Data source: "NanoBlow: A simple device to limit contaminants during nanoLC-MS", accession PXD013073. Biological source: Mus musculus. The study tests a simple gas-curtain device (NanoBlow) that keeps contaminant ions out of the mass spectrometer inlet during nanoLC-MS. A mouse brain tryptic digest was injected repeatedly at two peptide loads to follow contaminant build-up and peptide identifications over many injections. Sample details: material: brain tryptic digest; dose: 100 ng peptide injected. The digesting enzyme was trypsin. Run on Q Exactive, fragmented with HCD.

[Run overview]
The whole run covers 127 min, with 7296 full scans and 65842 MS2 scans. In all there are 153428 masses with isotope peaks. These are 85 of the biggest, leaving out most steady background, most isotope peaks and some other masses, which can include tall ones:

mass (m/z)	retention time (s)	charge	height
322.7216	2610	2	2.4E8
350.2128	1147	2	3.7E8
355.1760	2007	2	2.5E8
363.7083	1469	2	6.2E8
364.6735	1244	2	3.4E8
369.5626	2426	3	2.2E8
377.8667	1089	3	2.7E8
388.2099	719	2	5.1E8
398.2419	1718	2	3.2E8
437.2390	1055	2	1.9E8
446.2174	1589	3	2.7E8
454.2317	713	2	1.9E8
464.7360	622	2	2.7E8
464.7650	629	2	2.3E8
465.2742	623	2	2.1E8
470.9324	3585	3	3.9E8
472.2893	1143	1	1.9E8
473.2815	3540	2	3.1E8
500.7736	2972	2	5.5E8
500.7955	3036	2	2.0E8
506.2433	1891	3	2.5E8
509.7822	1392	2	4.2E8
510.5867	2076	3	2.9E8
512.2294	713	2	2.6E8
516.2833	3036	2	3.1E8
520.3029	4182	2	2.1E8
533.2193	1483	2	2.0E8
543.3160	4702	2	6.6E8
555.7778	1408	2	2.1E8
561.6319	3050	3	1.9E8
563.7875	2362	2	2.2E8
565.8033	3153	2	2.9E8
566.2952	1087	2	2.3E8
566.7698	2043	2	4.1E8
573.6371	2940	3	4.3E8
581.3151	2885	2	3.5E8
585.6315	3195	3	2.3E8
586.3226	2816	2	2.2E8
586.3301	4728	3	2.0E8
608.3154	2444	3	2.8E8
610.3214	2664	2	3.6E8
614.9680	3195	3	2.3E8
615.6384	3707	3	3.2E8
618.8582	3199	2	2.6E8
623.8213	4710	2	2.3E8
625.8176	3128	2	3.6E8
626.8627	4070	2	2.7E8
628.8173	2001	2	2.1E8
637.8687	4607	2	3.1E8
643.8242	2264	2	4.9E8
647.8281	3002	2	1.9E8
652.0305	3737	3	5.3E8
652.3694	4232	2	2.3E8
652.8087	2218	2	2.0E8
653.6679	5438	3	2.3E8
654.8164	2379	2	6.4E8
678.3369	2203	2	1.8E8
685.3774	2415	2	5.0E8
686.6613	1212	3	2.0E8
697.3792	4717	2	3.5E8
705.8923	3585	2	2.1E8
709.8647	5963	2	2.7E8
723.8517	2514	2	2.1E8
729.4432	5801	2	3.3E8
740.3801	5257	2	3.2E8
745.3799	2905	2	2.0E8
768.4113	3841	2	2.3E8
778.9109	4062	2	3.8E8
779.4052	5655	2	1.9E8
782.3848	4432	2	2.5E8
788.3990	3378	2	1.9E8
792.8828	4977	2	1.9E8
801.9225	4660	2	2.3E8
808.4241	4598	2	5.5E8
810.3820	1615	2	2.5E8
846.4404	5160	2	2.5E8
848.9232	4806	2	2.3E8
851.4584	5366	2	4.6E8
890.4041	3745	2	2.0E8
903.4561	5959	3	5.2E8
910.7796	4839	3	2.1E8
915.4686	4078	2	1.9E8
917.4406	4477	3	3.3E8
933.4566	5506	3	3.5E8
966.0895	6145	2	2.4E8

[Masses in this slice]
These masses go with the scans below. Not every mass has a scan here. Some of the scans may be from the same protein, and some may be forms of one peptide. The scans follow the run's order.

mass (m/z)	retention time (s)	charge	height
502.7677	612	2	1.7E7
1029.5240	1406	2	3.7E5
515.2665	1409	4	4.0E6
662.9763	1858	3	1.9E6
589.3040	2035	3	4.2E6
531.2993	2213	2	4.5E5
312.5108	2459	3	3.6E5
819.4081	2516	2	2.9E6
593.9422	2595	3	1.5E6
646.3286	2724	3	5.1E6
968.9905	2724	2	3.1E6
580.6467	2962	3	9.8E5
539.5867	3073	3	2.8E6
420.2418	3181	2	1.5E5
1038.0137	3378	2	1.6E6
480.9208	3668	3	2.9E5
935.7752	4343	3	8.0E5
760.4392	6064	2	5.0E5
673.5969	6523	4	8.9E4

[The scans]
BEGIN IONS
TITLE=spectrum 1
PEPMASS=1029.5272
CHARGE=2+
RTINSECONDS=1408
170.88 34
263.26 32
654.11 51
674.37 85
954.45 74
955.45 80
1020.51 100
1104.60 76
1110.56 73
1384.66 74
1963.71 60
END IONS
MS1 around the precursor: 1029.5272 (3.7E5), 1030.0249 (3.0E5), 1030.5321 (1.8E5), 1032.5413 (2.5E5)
Interpreted peaks: {"y6": 674.37, "y10": 1104.60, "b9": 954.45, "b13": 1384.66, "precursor-H2O^2": 1020.51, "b9 M+1": 955.45}
Possible sequences:
- VC[Carbamidomethyl]AGRPTPDSQSKPSETLK, uncertain
Source protein: Synaptojanin-1 (Synj1, Q8CHC4), if the peptide is right

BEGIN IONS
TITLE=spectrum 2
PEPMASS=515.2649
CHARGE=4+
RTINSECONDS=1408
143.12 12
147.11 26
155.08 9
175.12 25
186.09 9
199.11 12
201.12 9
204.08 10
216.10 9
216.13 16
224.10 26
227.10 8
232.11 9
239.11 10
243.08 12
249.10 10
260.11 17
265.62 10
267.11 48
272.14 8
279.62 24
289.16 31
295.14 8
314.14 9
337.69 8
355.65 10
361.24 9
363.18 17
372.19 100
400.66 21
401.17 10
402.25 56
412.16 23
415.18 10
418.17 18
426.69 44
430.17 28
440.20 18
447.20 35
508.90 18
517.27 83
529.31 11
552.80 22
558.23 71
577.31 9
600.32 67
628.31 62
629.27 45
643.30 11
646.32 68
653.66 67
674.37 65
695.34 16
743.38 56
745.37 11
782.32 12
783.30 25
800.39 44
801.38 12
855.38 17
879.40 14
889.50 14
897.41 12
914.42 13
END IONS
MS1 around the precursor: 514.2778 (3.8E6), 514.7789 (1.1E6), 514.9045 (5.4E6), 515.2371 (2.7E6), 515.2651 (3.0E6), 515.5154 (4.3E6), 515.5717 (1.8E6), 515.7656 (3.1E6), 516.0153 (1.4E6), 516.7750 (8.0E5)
Interpreted peaks: {"y1 +K": 147.11, "y3 +TL": 361.24, "y5^2 +SE": 289.16, "y6 +P": 674.37, "y6^2": 337.69, "y8 +SK": 889.50, "y10^2 +SQ": 552.80, "y17^3": 600.32, "y18^3 +C[Carbamidomethyl]": 653.66, "b2 +VC[Carbamidomethyl]": 260.11, "a2": 232.11, "internal-TPD": 314.14, "internal-PSET": 415.18, "internal-PDSQSK": 643.30}
Possible sequences:
- VC[Carbamidomethyl]AGRPTPDSQSKPSETLK, probable
Source protein: Synaptojanin-1 (Synj1, Q8CHC4)
Further peaks fit a co-eluting peptide: HEYQANGPEDLNR/3 at m/z 514.90, with y1 175.12, b2 267.11, y3 402.25, b3 430.17, y4 517.27, b4 558.23, b5 629.27, y5 646.32, y7 800.39

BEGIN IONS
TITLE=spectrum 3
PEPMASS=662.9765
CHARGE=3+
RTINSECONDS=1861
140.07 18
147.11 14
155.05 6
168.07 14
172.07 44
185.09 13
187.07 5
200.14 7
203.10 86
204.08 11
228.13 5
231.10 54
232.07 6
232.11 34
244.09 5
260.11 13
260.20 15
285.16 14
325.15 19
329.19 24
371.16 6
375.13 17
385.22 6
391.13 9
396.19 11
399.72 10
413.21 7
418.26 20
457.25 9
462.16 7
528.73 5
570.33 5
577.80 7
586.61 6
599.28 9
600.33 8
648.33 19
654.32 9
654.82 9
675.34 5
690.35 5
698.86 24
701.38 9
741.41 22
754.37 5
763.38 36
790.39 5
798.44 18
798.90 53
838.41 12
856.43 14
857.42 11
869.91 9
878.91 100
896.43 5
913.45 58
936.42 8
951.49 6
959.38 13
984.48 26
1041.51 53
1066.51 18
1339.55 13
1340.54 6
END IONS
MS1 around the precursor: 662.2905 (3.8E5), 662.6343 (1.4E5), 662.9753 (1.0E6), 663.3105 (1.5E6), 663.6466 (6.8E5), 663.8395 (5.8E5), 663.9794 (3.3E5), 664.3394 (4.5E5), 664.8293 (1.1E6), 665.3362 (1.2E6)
Interpreted peaks: {"y1 +K": 147.11, "y2 +L": 260.20, "y4 +GT": 418.26, "y7 +PAD": 701.38, "y8 +P": 798.44, "y8^2": 399.72, "y12^2": 648.33, "y13^2 +T": 698.86, "y14^2 +E": 763.38, "y15^2 +A": 798.90, "y16^2 +C[Carbamidomethyl]": 878.91, "b2 +TE": 231.10, "b3 +C[Carbamidomethyl]": 391.13, "b4 +A": 462.16, "y13-NH3^2": 690.35, "y14-H2O^2": 754.37, "y15-NH3^2": 790.39, "y16-H2O^2": 869.91, "a2": 203.10, "internal-AD": 187.07, "internal-C[Carbamidomethyl]A-CO": 204.08, "internal-C[Carbamidomethyl]A": 232.07, "internal-ADG": 244.09}
Possible sequences:
- TEC[Carbamidomethyl]AETPRDEPPADGTLK, secure
Source protein: Serine/threonine-protein phosphatase 5 (Ppp5c, Q60676)
Further peaks fit a co-eluting peptide: GGGLGQGVQGDAGPR/2 at m/z 663.34, with b3 172.07, b4 285.16, y3 329.19, y9 856.43, y10 984.48, y11 1041.51

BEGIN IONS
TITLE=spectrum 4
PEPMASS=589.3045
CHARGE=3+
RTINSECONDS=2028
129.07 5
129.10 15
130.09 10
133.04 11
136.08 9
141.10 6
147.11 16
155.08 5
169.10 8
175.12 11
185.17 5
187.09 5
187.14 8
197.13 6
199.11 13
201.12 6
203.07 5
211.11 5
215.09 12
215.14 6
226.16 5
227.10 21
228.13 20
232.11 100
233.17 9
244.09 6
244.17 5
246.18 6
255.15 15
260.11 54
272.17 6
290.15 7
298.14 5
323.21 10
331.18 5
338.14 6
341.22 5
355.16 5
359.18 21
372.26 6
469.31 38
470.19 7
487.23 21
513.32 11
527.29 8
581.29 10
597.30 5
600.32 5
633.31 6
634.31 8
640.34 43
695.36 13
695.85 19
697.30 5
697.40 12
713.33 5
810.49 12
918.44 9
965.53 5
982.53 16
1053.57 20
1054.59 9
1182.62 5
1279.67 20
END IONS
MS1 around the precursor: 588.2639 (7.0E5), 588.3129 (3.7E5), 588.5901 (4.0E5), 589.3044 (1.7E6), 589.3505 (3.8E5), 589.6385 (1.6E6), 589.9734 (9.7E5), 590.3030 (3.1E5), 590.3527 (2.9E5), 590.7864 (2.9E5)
Interpreted peaks: {"y1 +K": 147.11, "y3 +PK": 372.26, "y4 +P": 469.31, "y6 +NN": 697.40, "y7 +L": 810.49, "y9 +GD": 982.53, "y10 +A": 1053.57, "y10^2": 527.29, "y11 +E": 1182.62, "y12 +P": 1279.67, "y12^2": 640.34, "b2 +C[Carbamidomethyl]V": 260.11, "b3 +V": 359.18, "b4 +Q": 487.23, "b6 +PE": 713.33, "y1-H2O": 129.10, "y1-NH3": 130.09, "y13-H2O^2": 695.36, "y13-NH3^2": 695.85, "a1": 133.04, "a2": 232.11, "a3": 331.18, "internal-AG": 129.07, "internal-PE-CO": 199.11, "internal-PK": 226.16, "internal-PE": 227.10, "internal-VQ": 228.13, "internal-AGD": 244.09, "internal-PPK": 323.21, "internal-QPE": 355.16}
Possible sequences:
- C[Carbamidomethyl]VVQPEAGDLNNPPKK, secure
Source protein: Inositol 1,4,5-trisphosphate-gated calcium channel ITPR1 (Itpr1, P11881)

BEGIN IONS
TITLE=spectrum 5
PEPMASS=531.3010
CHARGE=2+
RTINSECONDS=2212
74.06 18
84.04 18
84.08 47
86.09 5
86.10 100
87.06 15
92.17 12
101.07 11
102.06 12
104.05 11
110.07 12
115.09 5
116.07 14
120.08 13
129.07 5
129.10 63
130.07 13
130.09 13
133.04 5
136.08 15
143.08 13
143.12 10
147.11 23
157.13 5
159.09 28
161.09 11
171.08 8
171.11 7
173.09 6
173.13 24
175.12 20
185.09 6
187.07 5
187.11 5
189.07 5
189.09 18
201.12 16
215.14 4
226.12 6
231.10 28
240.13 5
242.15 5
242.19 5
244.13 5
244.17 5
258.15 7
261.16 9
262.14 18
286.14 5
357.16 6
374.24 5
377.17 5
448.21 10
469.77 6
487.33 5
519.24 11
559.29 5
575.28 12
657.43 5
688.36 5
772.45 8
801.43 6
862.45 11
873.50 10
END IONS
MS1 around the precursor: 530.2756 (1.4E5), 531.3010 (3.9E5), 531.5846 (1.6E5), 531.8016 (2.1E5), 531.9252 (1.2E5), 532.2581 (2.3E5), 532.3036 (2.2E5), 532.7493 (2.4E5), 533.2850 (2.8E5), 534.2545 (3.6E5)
Interpreted peaks: {"y1 +K": 147.11, "y2 +N": 261.16, "y3 +L": 374.24, "y4 +L": 487.33, "y6 +AV": 657.43, "y7 +D": 772.45, "y8 +T": 873.50, "b2 +ST": 189.09, "b6": 575.28, "b7 +L": 688.36, "b8 +L": 801.43, "y1-H2O": 129.10, "y1-NH3": 130.09, "y2-NH3": 244.13, "b2-H2O": 171.08, "a2": 161.09, "a3": 262.14, "internal-DAV": 286.14, "imm T": 74.06, "imm K-NH3": 84.08, "imm L/I": 86.10, "imm N": 87.06}
Possible sequences:
- STTDAVLLNK, secure
Source protein: Inositol 1,4,5-trisphosphate-gated calcium channel ITPR1 (Itpr1, P11881)

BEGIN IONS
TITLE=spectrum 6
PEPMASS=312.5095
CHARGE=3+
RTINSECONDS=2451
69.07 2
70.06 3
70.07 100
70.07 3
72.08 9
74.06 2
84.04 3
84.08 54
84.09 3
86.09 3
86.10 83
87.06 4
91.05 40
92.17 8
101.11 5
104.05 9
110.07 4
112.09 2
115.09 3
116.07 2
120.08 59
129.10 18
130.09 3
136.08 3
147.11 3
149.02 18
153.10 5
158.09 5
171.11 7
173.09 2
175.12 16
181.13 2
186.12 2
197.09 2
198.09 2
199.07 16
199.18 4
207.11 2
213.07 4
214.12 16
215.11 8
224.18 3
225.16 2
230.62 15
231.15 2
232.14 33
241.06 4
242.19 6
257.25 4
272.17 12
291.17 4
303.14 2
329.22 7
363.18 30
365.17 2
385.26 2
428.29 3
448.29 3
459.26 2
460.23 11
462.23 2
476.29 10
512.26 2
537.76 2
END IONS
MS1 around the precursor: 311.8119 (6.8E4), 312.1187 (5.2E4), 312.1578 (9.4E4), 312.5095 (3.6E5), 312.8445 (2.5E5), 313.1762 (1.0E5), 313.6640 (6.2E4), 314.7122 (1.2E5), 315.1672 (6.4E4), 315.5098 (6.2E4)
Interpreted peaks: {"y1 +R": 175.12, "y2 +G": 232.14, "y3 +M": 363.18, "y4 +P": 460.23, "y4^2": 230.62, "b2 +KL": 242.19, "b3 +S": 329.22, "b4 +F": 476.29, "y1-NH3": 158.09, "y2-NH3": 215.11, "b2-H2O": 224.18, "b2-NH3": 225.16, "b4-NH3": 459.26, "a1": 101.11, "a4": 448.29, "imm P": 70.07, "imm K-NH3": 84.08, "imm L/I": 86.10, "imm M": 104.05, "imm R-NH3": 112.09, "imm F": 120.08}
Possible sequences:
- KLSFPMGR, secure
Source protein: Synaptojanin-1 (Synj1, Q8CHC4)

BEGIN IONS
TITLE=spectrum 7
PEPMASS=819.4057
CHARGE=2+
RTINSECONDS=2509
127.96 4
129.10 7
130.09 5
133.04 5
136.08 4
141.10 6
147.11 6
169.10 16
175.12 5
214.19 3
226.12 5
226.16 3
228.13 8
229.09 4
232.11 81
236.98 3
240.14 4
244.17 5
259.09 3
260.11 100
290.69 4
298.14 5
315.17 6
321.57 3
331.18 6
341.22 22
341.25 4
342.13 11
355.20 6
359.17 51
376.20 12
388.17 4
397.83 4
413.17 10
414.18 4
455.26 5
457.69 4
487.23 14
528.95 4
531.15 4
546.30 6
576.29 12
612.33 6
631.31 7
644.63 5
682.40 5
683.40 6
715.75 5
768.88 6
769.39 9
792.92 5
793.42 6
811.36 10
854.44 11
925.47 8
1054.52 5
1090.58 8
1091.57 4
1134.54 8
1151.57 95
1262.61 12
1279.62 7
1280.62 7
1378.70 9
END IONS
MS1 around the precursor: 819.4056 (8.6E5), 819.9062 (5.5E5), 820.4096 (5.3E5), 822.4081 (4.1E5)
Against scan 4, this peptide measures about 128.09 Da lighter. The peaks in common include that scan's b2, b3, b4 and y1. Shifted by that mass: scan 4's y3 to 244.17 (y2 here), y4 to 341.22 (y3 here), y7 to 682.40 (y6 here), y9 to 854.44 (y8 here), y10 to 925.47 (y9 here).
Interpreted peaks: {"y1 +K": 147.11, "y2 +P": 244.17, "y3 +P": 341.22, "y4 +N": 455.26, "y6 +LN": 682.40, "y8 +GD": 854.44, "y9 +A": 925.47, "y10 +E": 1054.52, "y11 +P": 1151.57, "y11^2": 576.29, "y12 +Q": 1279.62, "y13 +V": 1378.70, "b2 +C[Carbamidomethyl]V": 260.11, "b3 +V": 359.17, "b4 +Q": 487.23, "y1-H2O": 129.10, "y1-NH3": 130.09, "y2-H2O": 226.16, "y11-NH3": 1134.54, "y12-NH3": 1262.61, "y12-H2O^2": 631.31, "a1": 133.04, "a2": 232.11, "a3": 331.18, "internal-QP": 226.12, "internal-VQ": 228.13, "internal-NN": 229.09, "internal-PEA": 298.14, "y12 M+1": 1280.62}
Possible sequences:
- C[Carbamidomethyl]VVQPEAGDLNNPPK, secure
Source protein: Inositol 1,4,5-trisphosphate-gated calcium channel ITPR1 (Itpr1, P11881)

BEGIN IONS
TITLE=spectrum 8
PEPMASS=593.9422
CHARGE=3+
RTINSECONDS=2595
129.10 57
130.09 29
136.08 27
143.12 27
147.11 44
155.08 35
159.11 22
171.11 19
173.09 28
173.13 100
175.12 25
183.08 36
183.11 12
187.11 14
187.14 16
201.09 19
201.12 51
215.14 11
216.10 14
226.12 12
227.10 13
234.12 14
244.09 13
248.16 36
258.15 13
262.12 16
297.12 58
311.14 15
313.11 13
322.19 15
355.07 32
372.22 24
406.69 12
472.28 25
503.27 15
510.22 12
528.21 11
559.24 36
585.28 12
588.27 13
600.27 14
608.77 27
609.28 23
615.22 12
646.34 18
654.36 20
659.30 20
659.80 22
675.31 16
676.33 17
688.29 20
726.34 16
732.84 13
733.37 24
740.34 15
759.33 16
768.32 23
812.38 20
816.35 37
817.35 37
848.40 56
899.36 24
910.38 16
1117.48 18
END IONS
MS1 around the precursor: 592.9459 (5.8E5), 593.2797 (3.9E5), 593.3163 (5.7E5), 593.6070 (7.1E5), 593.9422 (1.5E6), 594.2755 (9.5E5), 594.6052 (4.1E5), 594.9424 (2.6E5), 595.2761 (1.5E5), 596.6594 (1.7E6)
Interpreted peaks: {"y1 +K": 147.11, "y3 +PQ": 372.22, "y4 +M": 503.27, "y6 +GD": 675.31, "y7 +H": 812.38, "y7^2": 406.69, "y10 +SSM": 1117.48, "y10^2": 559.24, "y11^2 +V": 608.77, "y12^2 +T": 659.30, "y13^2 +F": 732.84, "b2 +EA": 201.09, "y1-H2O": 129.10, "y1-NH3": 130.09, "y2-NH3": 258.15, "y5-H2O": 600.27, "b2-H2O": 183.08, "b3-H2O": 297.12, "a2": 173.09, "y12^2 M+1": 659.80}
Possible sequences:
- EANFTVSSMHGDMPQK isolated at M+1, probable
- QAEPEKEDIMVM[Oxidation]DTK, outside chance

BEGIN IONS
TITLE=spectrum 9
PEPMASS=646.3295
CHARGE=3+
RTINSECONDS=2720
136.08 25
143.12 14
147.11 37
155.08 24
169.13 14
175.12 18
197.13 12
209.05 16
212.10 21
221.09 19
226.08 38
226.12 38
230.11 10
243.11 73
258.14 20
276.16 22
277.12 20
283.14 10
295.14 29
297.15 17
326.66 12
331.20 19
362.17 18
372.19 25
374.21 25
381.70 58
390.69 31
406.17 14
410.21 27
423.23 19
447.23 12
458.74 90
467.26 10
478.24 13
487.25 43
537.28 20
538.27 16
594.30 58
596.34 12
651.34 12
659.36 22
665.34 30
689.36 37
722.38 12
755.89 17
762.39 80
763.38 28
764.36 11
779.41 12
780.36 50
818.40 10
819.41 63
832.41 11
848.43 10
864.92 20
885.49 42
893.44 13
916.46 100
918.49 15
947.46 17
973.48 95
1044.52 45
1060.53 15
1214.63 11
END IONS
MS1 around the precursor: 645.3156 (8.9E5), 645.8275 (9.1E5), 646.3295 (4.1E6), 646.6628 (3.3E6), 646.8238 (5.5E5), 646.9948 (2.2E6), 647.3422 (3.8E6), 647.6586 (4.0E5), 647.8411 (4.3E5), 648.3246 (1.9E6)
Interpreted peaks: {"y1 +R": 175.12, "y4 +GAA": 374.21, "y5 +Y": 537.28, "y6 +G": 594.30, "y7 +A": 665.34, "y8 +P": 762.39, "y8^2": 381.70, "y9 +G": 819.41, "y9^2": 410.21, "y10 +P": 916.46, "y10^2": 458.74, "y11 +G": 973.48, "y11^2": 487.25, "y12 +A": 1044.52, "y14 +GL": 1214.63, "y17^2 +PQA": 755.89, "b2 +NQ": 243.11, "b8": 780.36, "b9 +L": 893.44, "b2-NH3": 226.08, "b10-NH3": 947.46, "internal-GP": 155.08, "internal-GPG": 212.10, "internal-GY": 221.09, "internal-QP": 226.12, "internal-AGPG": 283.14, "internal-PQA": 297.15, "internal-PQAGL": 467.26, "imm Y": 136.08}
Possible sequences:
- NQPSPQAGLAGPGPAGYGAAR, secure
Source protein: Synaptojanin-1 (Synj1, Q8CHC4)

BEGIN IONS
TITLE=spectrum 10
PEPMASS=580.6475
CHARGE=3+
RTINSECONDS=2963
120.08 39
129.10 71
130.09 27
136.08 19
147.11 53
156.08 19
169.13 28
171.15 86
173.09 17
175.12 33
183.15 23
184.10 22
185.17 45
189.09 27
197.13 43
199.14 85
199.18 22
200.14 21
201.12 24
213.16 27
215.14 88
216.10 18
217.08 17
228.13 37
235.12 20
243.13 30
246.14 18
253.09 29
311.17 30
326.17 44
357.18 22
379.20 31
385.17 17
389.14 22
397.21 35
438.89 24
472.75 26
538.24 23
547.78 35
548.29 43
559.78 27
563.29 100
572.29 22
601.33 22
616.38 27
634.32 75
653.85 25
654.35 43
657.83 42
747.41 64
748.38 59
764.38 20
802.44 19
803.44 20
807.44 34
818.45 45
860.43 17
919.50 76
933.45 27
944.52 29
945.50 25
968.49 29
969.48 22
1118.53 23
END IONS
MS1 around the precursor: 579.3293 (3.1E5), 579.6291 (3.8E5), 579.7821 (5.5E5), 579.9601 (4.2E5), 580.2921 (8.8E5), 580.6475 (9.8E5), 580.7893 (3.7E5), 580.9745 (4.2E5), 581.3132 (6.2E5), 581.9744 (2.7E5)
Interpreted peaks: {"y1 +H": 156.08, "y5": 538.24, "y7 +PL": 748.38, "y9 +GQ": 933.45, "y11 +NA": 1118.53, "y11^2": 559.78, "y13^2 +PV": 657.83, "b2 +VV": 199.14, "a2": 171.15}
Possible sequences:
- VVLNPVNAGQPLHASSH, probable
Source protein: Inositol 1,4,5-trisphosphate-gated calcium channel ITPR1 (Itpr1, P11881)

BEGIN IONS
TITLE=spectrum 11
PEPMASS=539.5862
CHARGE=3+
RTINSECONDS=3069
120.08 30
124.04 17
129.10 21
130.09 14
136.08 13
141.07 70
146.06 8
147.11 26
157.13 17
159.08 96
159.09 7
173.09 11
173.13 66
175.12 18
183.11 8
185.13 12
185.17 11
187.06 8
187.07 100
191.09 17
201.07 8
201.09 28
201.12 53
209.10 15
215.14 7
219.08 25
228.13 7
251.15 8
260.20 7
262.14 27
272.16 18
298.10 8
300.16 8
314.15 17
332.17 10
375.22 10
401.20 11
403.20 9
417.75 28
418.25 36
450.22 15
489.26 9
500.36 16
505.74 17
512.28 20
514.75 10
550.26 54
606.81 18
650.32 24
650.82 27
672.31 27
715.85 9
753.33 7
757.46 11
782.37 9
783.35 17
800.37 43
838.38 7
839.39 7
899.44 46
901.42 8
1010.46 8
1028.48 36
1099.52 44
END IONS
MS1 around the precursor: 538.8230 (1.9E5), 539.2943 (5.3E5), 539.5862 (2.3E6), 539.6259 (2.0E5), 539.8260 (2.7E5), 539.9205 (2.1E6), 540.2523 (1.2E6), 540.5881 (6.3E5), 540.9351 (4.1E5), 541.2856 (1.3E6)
Interpreted peaks: {"y1 +K": 147.11, "y2 +D": 262.14, "y3 +L": 375.22, "y4 +H": 512.28, "y5 +C[Carbamidomethyl]": 672.31, "y6 +Q": 800.37, "y7 +V": 899.44, "y7^2": 450.22, "y8 +E": 1028.48, "y8^2": 514.75, "y9 +A": 1099.52, "y9^2": 550.26, "y10^2 +L": 606.81, "y11^2 +S": 650.32, "y12^2 +M": 715.85, "b2 +GE": 187.07, "y1-H2O": 129.10, "y1-NH3": 130.09, "y6-H2O": 782.37, "y6-NH3": 783.35, "y8-H2O^2": 505.74, "a2": 159.08, "internal-LA-CO": 157.13, "internal-AE-CO": 173.09, "internal-SL-CO": 173.13, "internal-SL-H2O": 183.11, "internal-LA": 185.13, "internal-MS-CO": 191.09, "internal-MS-H2O": 201.07, "internal-AE": 201.09, "internal-SL": 201.12, "internal-MS": 219.08, "internal-VQ": 228.13, "internal-HL": 251.15, "internal-SLA": 272.16, "internal-C[Carbamidomethyl]H": 298.10, "internal-AEV": 300.16, "internal-MSL-H2O": 314.15, "internal-MSL": 332.17, "internal-SLAE": 401.20, "internal-MSLA": 403.20, "y11^2 M+1": 650.82}
Possible sequences:
- GEMSLAEVQC[Carbamidomethyl]HLDK, secure
Source protein: Inositol 1,4,5-trisphosphate-gated calcium channel ITPR1 (Itpr1, P11881)

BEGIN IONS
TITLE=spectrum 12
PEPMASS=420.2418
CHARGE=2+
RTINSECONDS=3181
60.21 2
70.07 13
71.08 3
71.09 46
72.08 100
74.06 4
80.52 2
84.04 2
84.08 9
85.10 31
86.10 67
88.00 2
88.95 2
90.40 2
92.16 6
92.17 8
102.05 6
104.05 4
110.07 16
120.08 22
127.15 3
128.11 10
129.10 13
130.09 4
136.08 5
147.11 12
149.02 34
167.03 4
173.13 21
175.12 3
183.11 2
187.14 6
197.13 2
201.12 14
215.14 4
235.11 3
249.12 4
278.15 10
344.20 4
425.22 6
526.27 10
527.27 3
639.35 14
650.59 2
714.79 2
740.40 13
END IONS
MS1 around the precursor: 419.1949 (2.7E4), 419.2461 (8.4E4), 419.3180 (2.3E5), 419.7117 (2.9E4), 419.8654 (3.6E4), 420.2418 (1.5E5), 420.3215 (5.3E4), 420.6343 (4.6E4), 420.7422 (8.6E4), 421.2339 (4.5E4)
Interpreted peaks: {"y1 +K": 147.11, "y2 +M": 278.15, "y3 +F": 425.22, "y4 +T": 526.27, "y5 +I": 639.35, "y6 +T": 740.40, "b2 +VT": 201.12, "y1-H2O": 129.10, "y1-NH3": 130.09, "b2-H2O": 183.11, "a2": 173.13, "internal-TI-CO": 187.14, "internal-TI-H2O": 197.13, "internal-TI": 215.14, "internal-TF": 249.12, "imm V": 72.08, "imm T": 74.06, "imm K-NH3": 84.08, "imm L/I": 86.10, "imm M": 104.05, "imm F": 120.08}
Possible sequences:
- VTITFMK, secure
Source protein: Serine/threonine-protein phosphatase 5 (Ppp5c, Q60676)

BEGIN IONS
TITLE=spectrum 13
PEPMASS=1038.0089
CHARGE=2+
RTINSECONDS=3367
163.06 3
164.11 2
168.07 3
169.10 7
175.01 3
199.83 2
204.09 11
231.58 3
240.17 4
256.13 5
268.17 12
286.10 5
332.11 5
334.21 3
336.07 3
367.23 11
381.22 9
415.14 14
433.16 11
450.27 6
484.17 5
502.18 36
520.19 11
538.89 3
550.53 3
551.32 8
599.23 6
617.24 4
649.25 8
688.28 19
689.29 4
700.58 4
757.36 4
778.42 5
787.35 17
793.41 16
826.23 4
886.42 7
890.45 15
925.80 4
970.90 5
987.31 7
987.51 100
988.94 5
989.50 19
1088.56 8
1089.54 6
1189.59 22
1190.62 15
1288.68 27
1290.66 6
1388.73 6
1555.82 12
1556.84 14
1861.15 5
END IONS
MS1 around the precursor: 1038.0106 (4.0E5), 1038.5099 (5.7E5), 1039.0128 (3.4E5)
Interpreted peaks: {"y3 +PHK": 381.22, "y7": 793.41, "y8 +P": 890.45, "y9 +P": 987.51, "y10 +T": 1088.56, "y11 +T": 1189.59, "y12 +V": 1288.68, "y15 +PAV": 1555.82, "y15^2": 778.42, "b3 +[Acetyl]-SSD": 332.11, "b4 +T": 433.16, "b5 +S": 520.19, "b6 +P": 617.24, "b7 +A": 688.28, "b8 +V": 787.35, "b9 +V": 886.42, "b4-H2O": 415.14, "b5-H2O": 502.18, "b6-H2O": 599.23, "internal-PA": 169.10, "internal-SPA": 256.13, "internal-PAV": 268.17, "internal-PAVV": 367.23, "y15 M+1": 1556.84}
Possible sequences:
- [Acetyl]-SSDTSPAVVTTPPPPSMPHK, secure
Source protein: Gamma-adducin (Add3, Q9QYB5)

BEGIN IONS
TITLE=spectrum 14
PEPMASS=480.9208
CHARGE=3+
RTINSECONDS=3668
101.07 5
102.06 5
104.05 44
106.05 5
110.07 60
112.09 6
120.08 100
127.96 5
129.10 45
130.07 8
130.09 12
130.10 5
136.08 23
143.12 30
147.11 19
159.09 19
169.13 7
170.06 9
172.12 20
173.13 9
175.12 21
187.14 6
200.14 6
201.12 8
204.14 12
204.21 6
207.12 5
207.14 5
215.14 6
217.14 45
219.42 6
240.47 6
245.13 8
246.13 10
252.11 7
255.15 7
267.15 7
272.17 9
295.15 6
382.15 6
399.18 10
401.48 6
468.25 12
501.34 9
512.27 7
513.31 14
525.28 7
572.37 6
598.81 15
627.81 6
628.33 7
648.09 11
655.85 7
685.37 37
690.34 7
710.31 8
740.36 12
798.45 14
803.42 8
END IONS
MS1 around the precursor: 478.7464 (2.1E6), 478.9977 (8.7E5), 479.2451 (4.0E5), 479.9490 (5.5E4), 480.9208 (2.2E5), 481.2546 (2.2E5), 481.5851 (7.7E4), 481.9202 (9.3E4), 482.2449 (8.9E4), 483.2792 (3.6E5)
Interpreted peaks: {"y1 +R": 175.12, "y2 +P": 272.17, "y5 +GAL": 513.31, "y7 +GD": 685.37, "y8 +I": 798.45, "y9^2 +H": 468.25, "y10^2 +N": 525.28, "y11^2 +F": 598.81, "b2 +ML": 245.13, "y2-NH3": 255.15, "a2": 217.14, "internal-NH": 252.11, "internal-FNH": 399.18, "imm M": 104.05, "imm H": 110.07, "imm R-NH3": 112.09, "imm F": 120.08}
Possible sequences:
- MLFNHIGDGALPR, secure
Source protein: Dedicator of cytokinesis protein 4 (Dock4, P59764)

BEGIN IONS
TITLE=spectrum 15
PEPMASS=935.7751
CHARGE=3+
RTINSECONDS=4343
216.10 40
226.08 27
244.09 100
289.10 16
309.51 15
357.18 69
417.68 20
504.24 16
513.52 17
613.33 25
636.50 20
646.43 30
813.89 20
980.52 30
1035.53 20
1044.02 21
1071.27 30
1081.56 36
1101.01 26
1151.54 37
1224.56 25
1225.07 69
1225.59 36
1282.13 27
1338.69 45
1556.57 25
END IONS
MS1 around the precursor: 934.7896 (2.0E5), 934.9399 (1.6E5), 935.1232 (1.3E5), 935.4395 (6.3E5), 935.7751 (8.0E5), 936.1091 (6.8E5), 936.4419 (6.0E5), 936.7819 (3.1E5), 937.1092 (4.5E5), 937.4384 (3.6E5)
Interpreted peaks: {"y5": 613.33, "y9": 980.52, "y10 +T": 1081.56, "y13 +SAV": 1338.69, "y20^2": 1101.01, "y21^2 +T": 1151.54, "y22^2 +F": 1225.07, "b2 +NE": 244.09, "b3 +L": 357.18, "b4 +F": 504.24, "b2-H2O": 226.08, "a2": 216.10}
Possible sequences:
- NELFTDSEC[Carbamidomethyl]Q[Deamidated]EISAVTGNPVHESLK, favoured
Source protein: Malonyl-CoA decarboxylase, mitochondrial (Mlycd, Q99J39), if the peptide is right

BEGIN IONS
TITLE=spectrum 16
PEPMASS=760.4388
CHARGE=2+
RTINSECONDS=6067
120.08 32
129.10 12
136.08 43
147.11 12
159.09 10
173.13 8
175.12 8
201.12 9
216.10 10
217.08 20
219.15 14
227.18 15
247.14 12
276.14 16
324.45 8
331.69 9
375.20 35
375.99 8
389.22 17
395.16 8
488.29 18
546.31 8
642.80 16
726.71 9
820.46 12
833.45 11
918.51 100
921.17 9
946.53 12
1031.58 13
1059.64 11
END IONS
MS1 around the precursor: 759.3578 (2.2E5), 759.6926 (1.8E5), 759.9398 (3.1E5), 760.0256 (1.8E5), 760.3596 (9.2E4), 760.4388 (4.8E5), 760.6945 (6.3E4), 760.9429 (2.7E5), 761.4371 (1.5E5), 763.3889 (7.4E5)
Interpreted peaks: {"y1 +R": 175.12, "y7": 833.45, "y8 +I": 946.53, "b2 +KM[Oxidation]": 276.14, "b3 +L": 389.22}
Possible sequences:
- KM[Oxidation]LLAISELSKNR isolated at M+1, probable
- VFQLLPSFPTLTR isolated at M+1, outside chance
Source protein: Protein bicaudal C homolog 1 (Bicc1, Q99MQ1)

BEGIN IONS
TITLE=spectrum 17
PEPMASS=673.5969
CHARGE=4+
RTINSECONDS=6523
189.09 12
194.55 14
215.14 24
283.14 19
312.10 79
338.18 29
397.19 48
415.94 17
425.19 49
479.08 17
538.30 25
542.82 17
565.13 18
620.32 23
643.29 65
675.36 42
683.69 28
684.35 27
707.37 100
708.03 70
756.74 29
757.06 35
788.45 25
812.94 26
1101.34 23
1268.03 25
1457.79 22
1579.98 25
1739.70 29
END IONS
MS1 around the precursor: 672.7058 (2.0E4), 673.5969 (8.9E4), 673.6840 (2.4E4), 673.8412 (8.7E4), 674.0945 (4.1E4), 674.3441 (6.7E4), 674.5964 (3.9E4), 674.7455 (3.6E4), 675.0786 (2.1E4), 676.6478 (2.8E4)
Interpreted peaks: {"y2 +YR": 338.18, "y4 +TV": 538.30, "y5 +H": 675.36, "y6 +L": 788.45, "y14^2": 812.94, "y18^3": 683.69, "y19^3 +A": 707.37, "b3 +C[Pyro-carbamidomethyl]AP": 312.10, "b4 +L": 425.19, "b6 +FA": 643.29, "a4": 397.19}
Possible sequences:
- C[Pyro-carbamidomethyl]APLFAGTEHHASLIDSLLHTVYR, uncertain
Source protein: Ryanodine receptor 2 (Ryr2, E9Q401), if the peptide is right

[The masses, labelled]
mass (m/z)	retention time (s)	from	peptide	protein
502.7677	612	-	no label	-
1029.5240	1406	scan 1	VC[Carbamidomethyl]AGRPTPDSQSKPSETLK (uncertain)	Synj1, if the peptide is right
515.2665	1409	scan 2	VC[Carbamidomethyl]AGRPTPDSQSKPSETLK	Synj1
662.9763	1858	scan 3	TEC[Carbamidomethyl]AETPRDEPPADGTLK	Ppp5c
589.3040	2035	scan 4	C[Carbamidomethyl]VVQPEAGDLNNPPKK	Itpr1
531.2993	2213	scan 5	STTDAVLLNK	Itpr1
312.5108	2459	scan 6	KLSFPMGR	Synj1
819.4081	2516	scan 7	C[Carbamidomethyl]VVQPEAGDLNNPPK	Itpr1
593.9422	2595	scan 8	EANFTVSSMHGDMPQK isolated at M+1	-
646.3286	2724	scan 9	NQPSPQAGLAGPGPAGYGAAR	Synj1
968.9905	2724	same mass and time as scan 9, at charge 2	NQPSPQAGLAGPGPAGYGAAR	Synj1
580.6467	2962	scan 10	VVLNPVNAGQPLHASSH	Itpr1
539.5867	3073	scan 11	GEMSLAEVQC[Carbamidomethyl]HLDK	Itpr1
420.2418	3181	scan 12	VTITFMK	Ppp5c
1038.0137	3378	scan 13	[Acetyl]-SSDTSPAVVTTPPPPSMPHK	Add3
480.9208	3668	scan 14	MLFNHIGDGALPR	Dock4
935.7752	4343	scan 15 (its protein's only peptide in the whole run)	NELFTDSEC[Carbamidomethyl]Q[Deamidated]EISAVTGNPVHESLK (uncertain)	Mlycd, if the peptide is right (rests on one peptide)
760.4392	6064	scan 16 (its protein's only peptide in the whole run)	KM[Oxidation]LLAISELSKNR isolated at M+1	Bicc1 (rests on one peptide)
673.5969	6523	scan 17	C[Pyro-carbamidomethyl]APLFAGTEHHASLIDSLLHTVYR (only a guess)	Ryr2, if the peptide is right

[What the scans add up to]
- Scans 2, 6 and 9: 3 peptides of Synaptojanin-1 (Synj1, Q8CHC4). These scans cover residues 710-717, 1172-1192 and 1211-1229 of its 1574 residues. Scan 1 may belong here too.
- Scans 3 and 12: 2 peptides of Serine/threonine-protein phosphatase 5 (Ppp5c, Q60676). These scans cover residues 9-26 and 186-192 of its 499 residues.
- Scans 4, 5, 7, 10 and 11: 5 peptides of Inositol 1,4,5-trisphosphate-gated calcium channel ITPR1 (Itpr1, P11881). These scans cover residues 37-52, 82-91, 182-198 and 1787-1800 of its 2749 residues.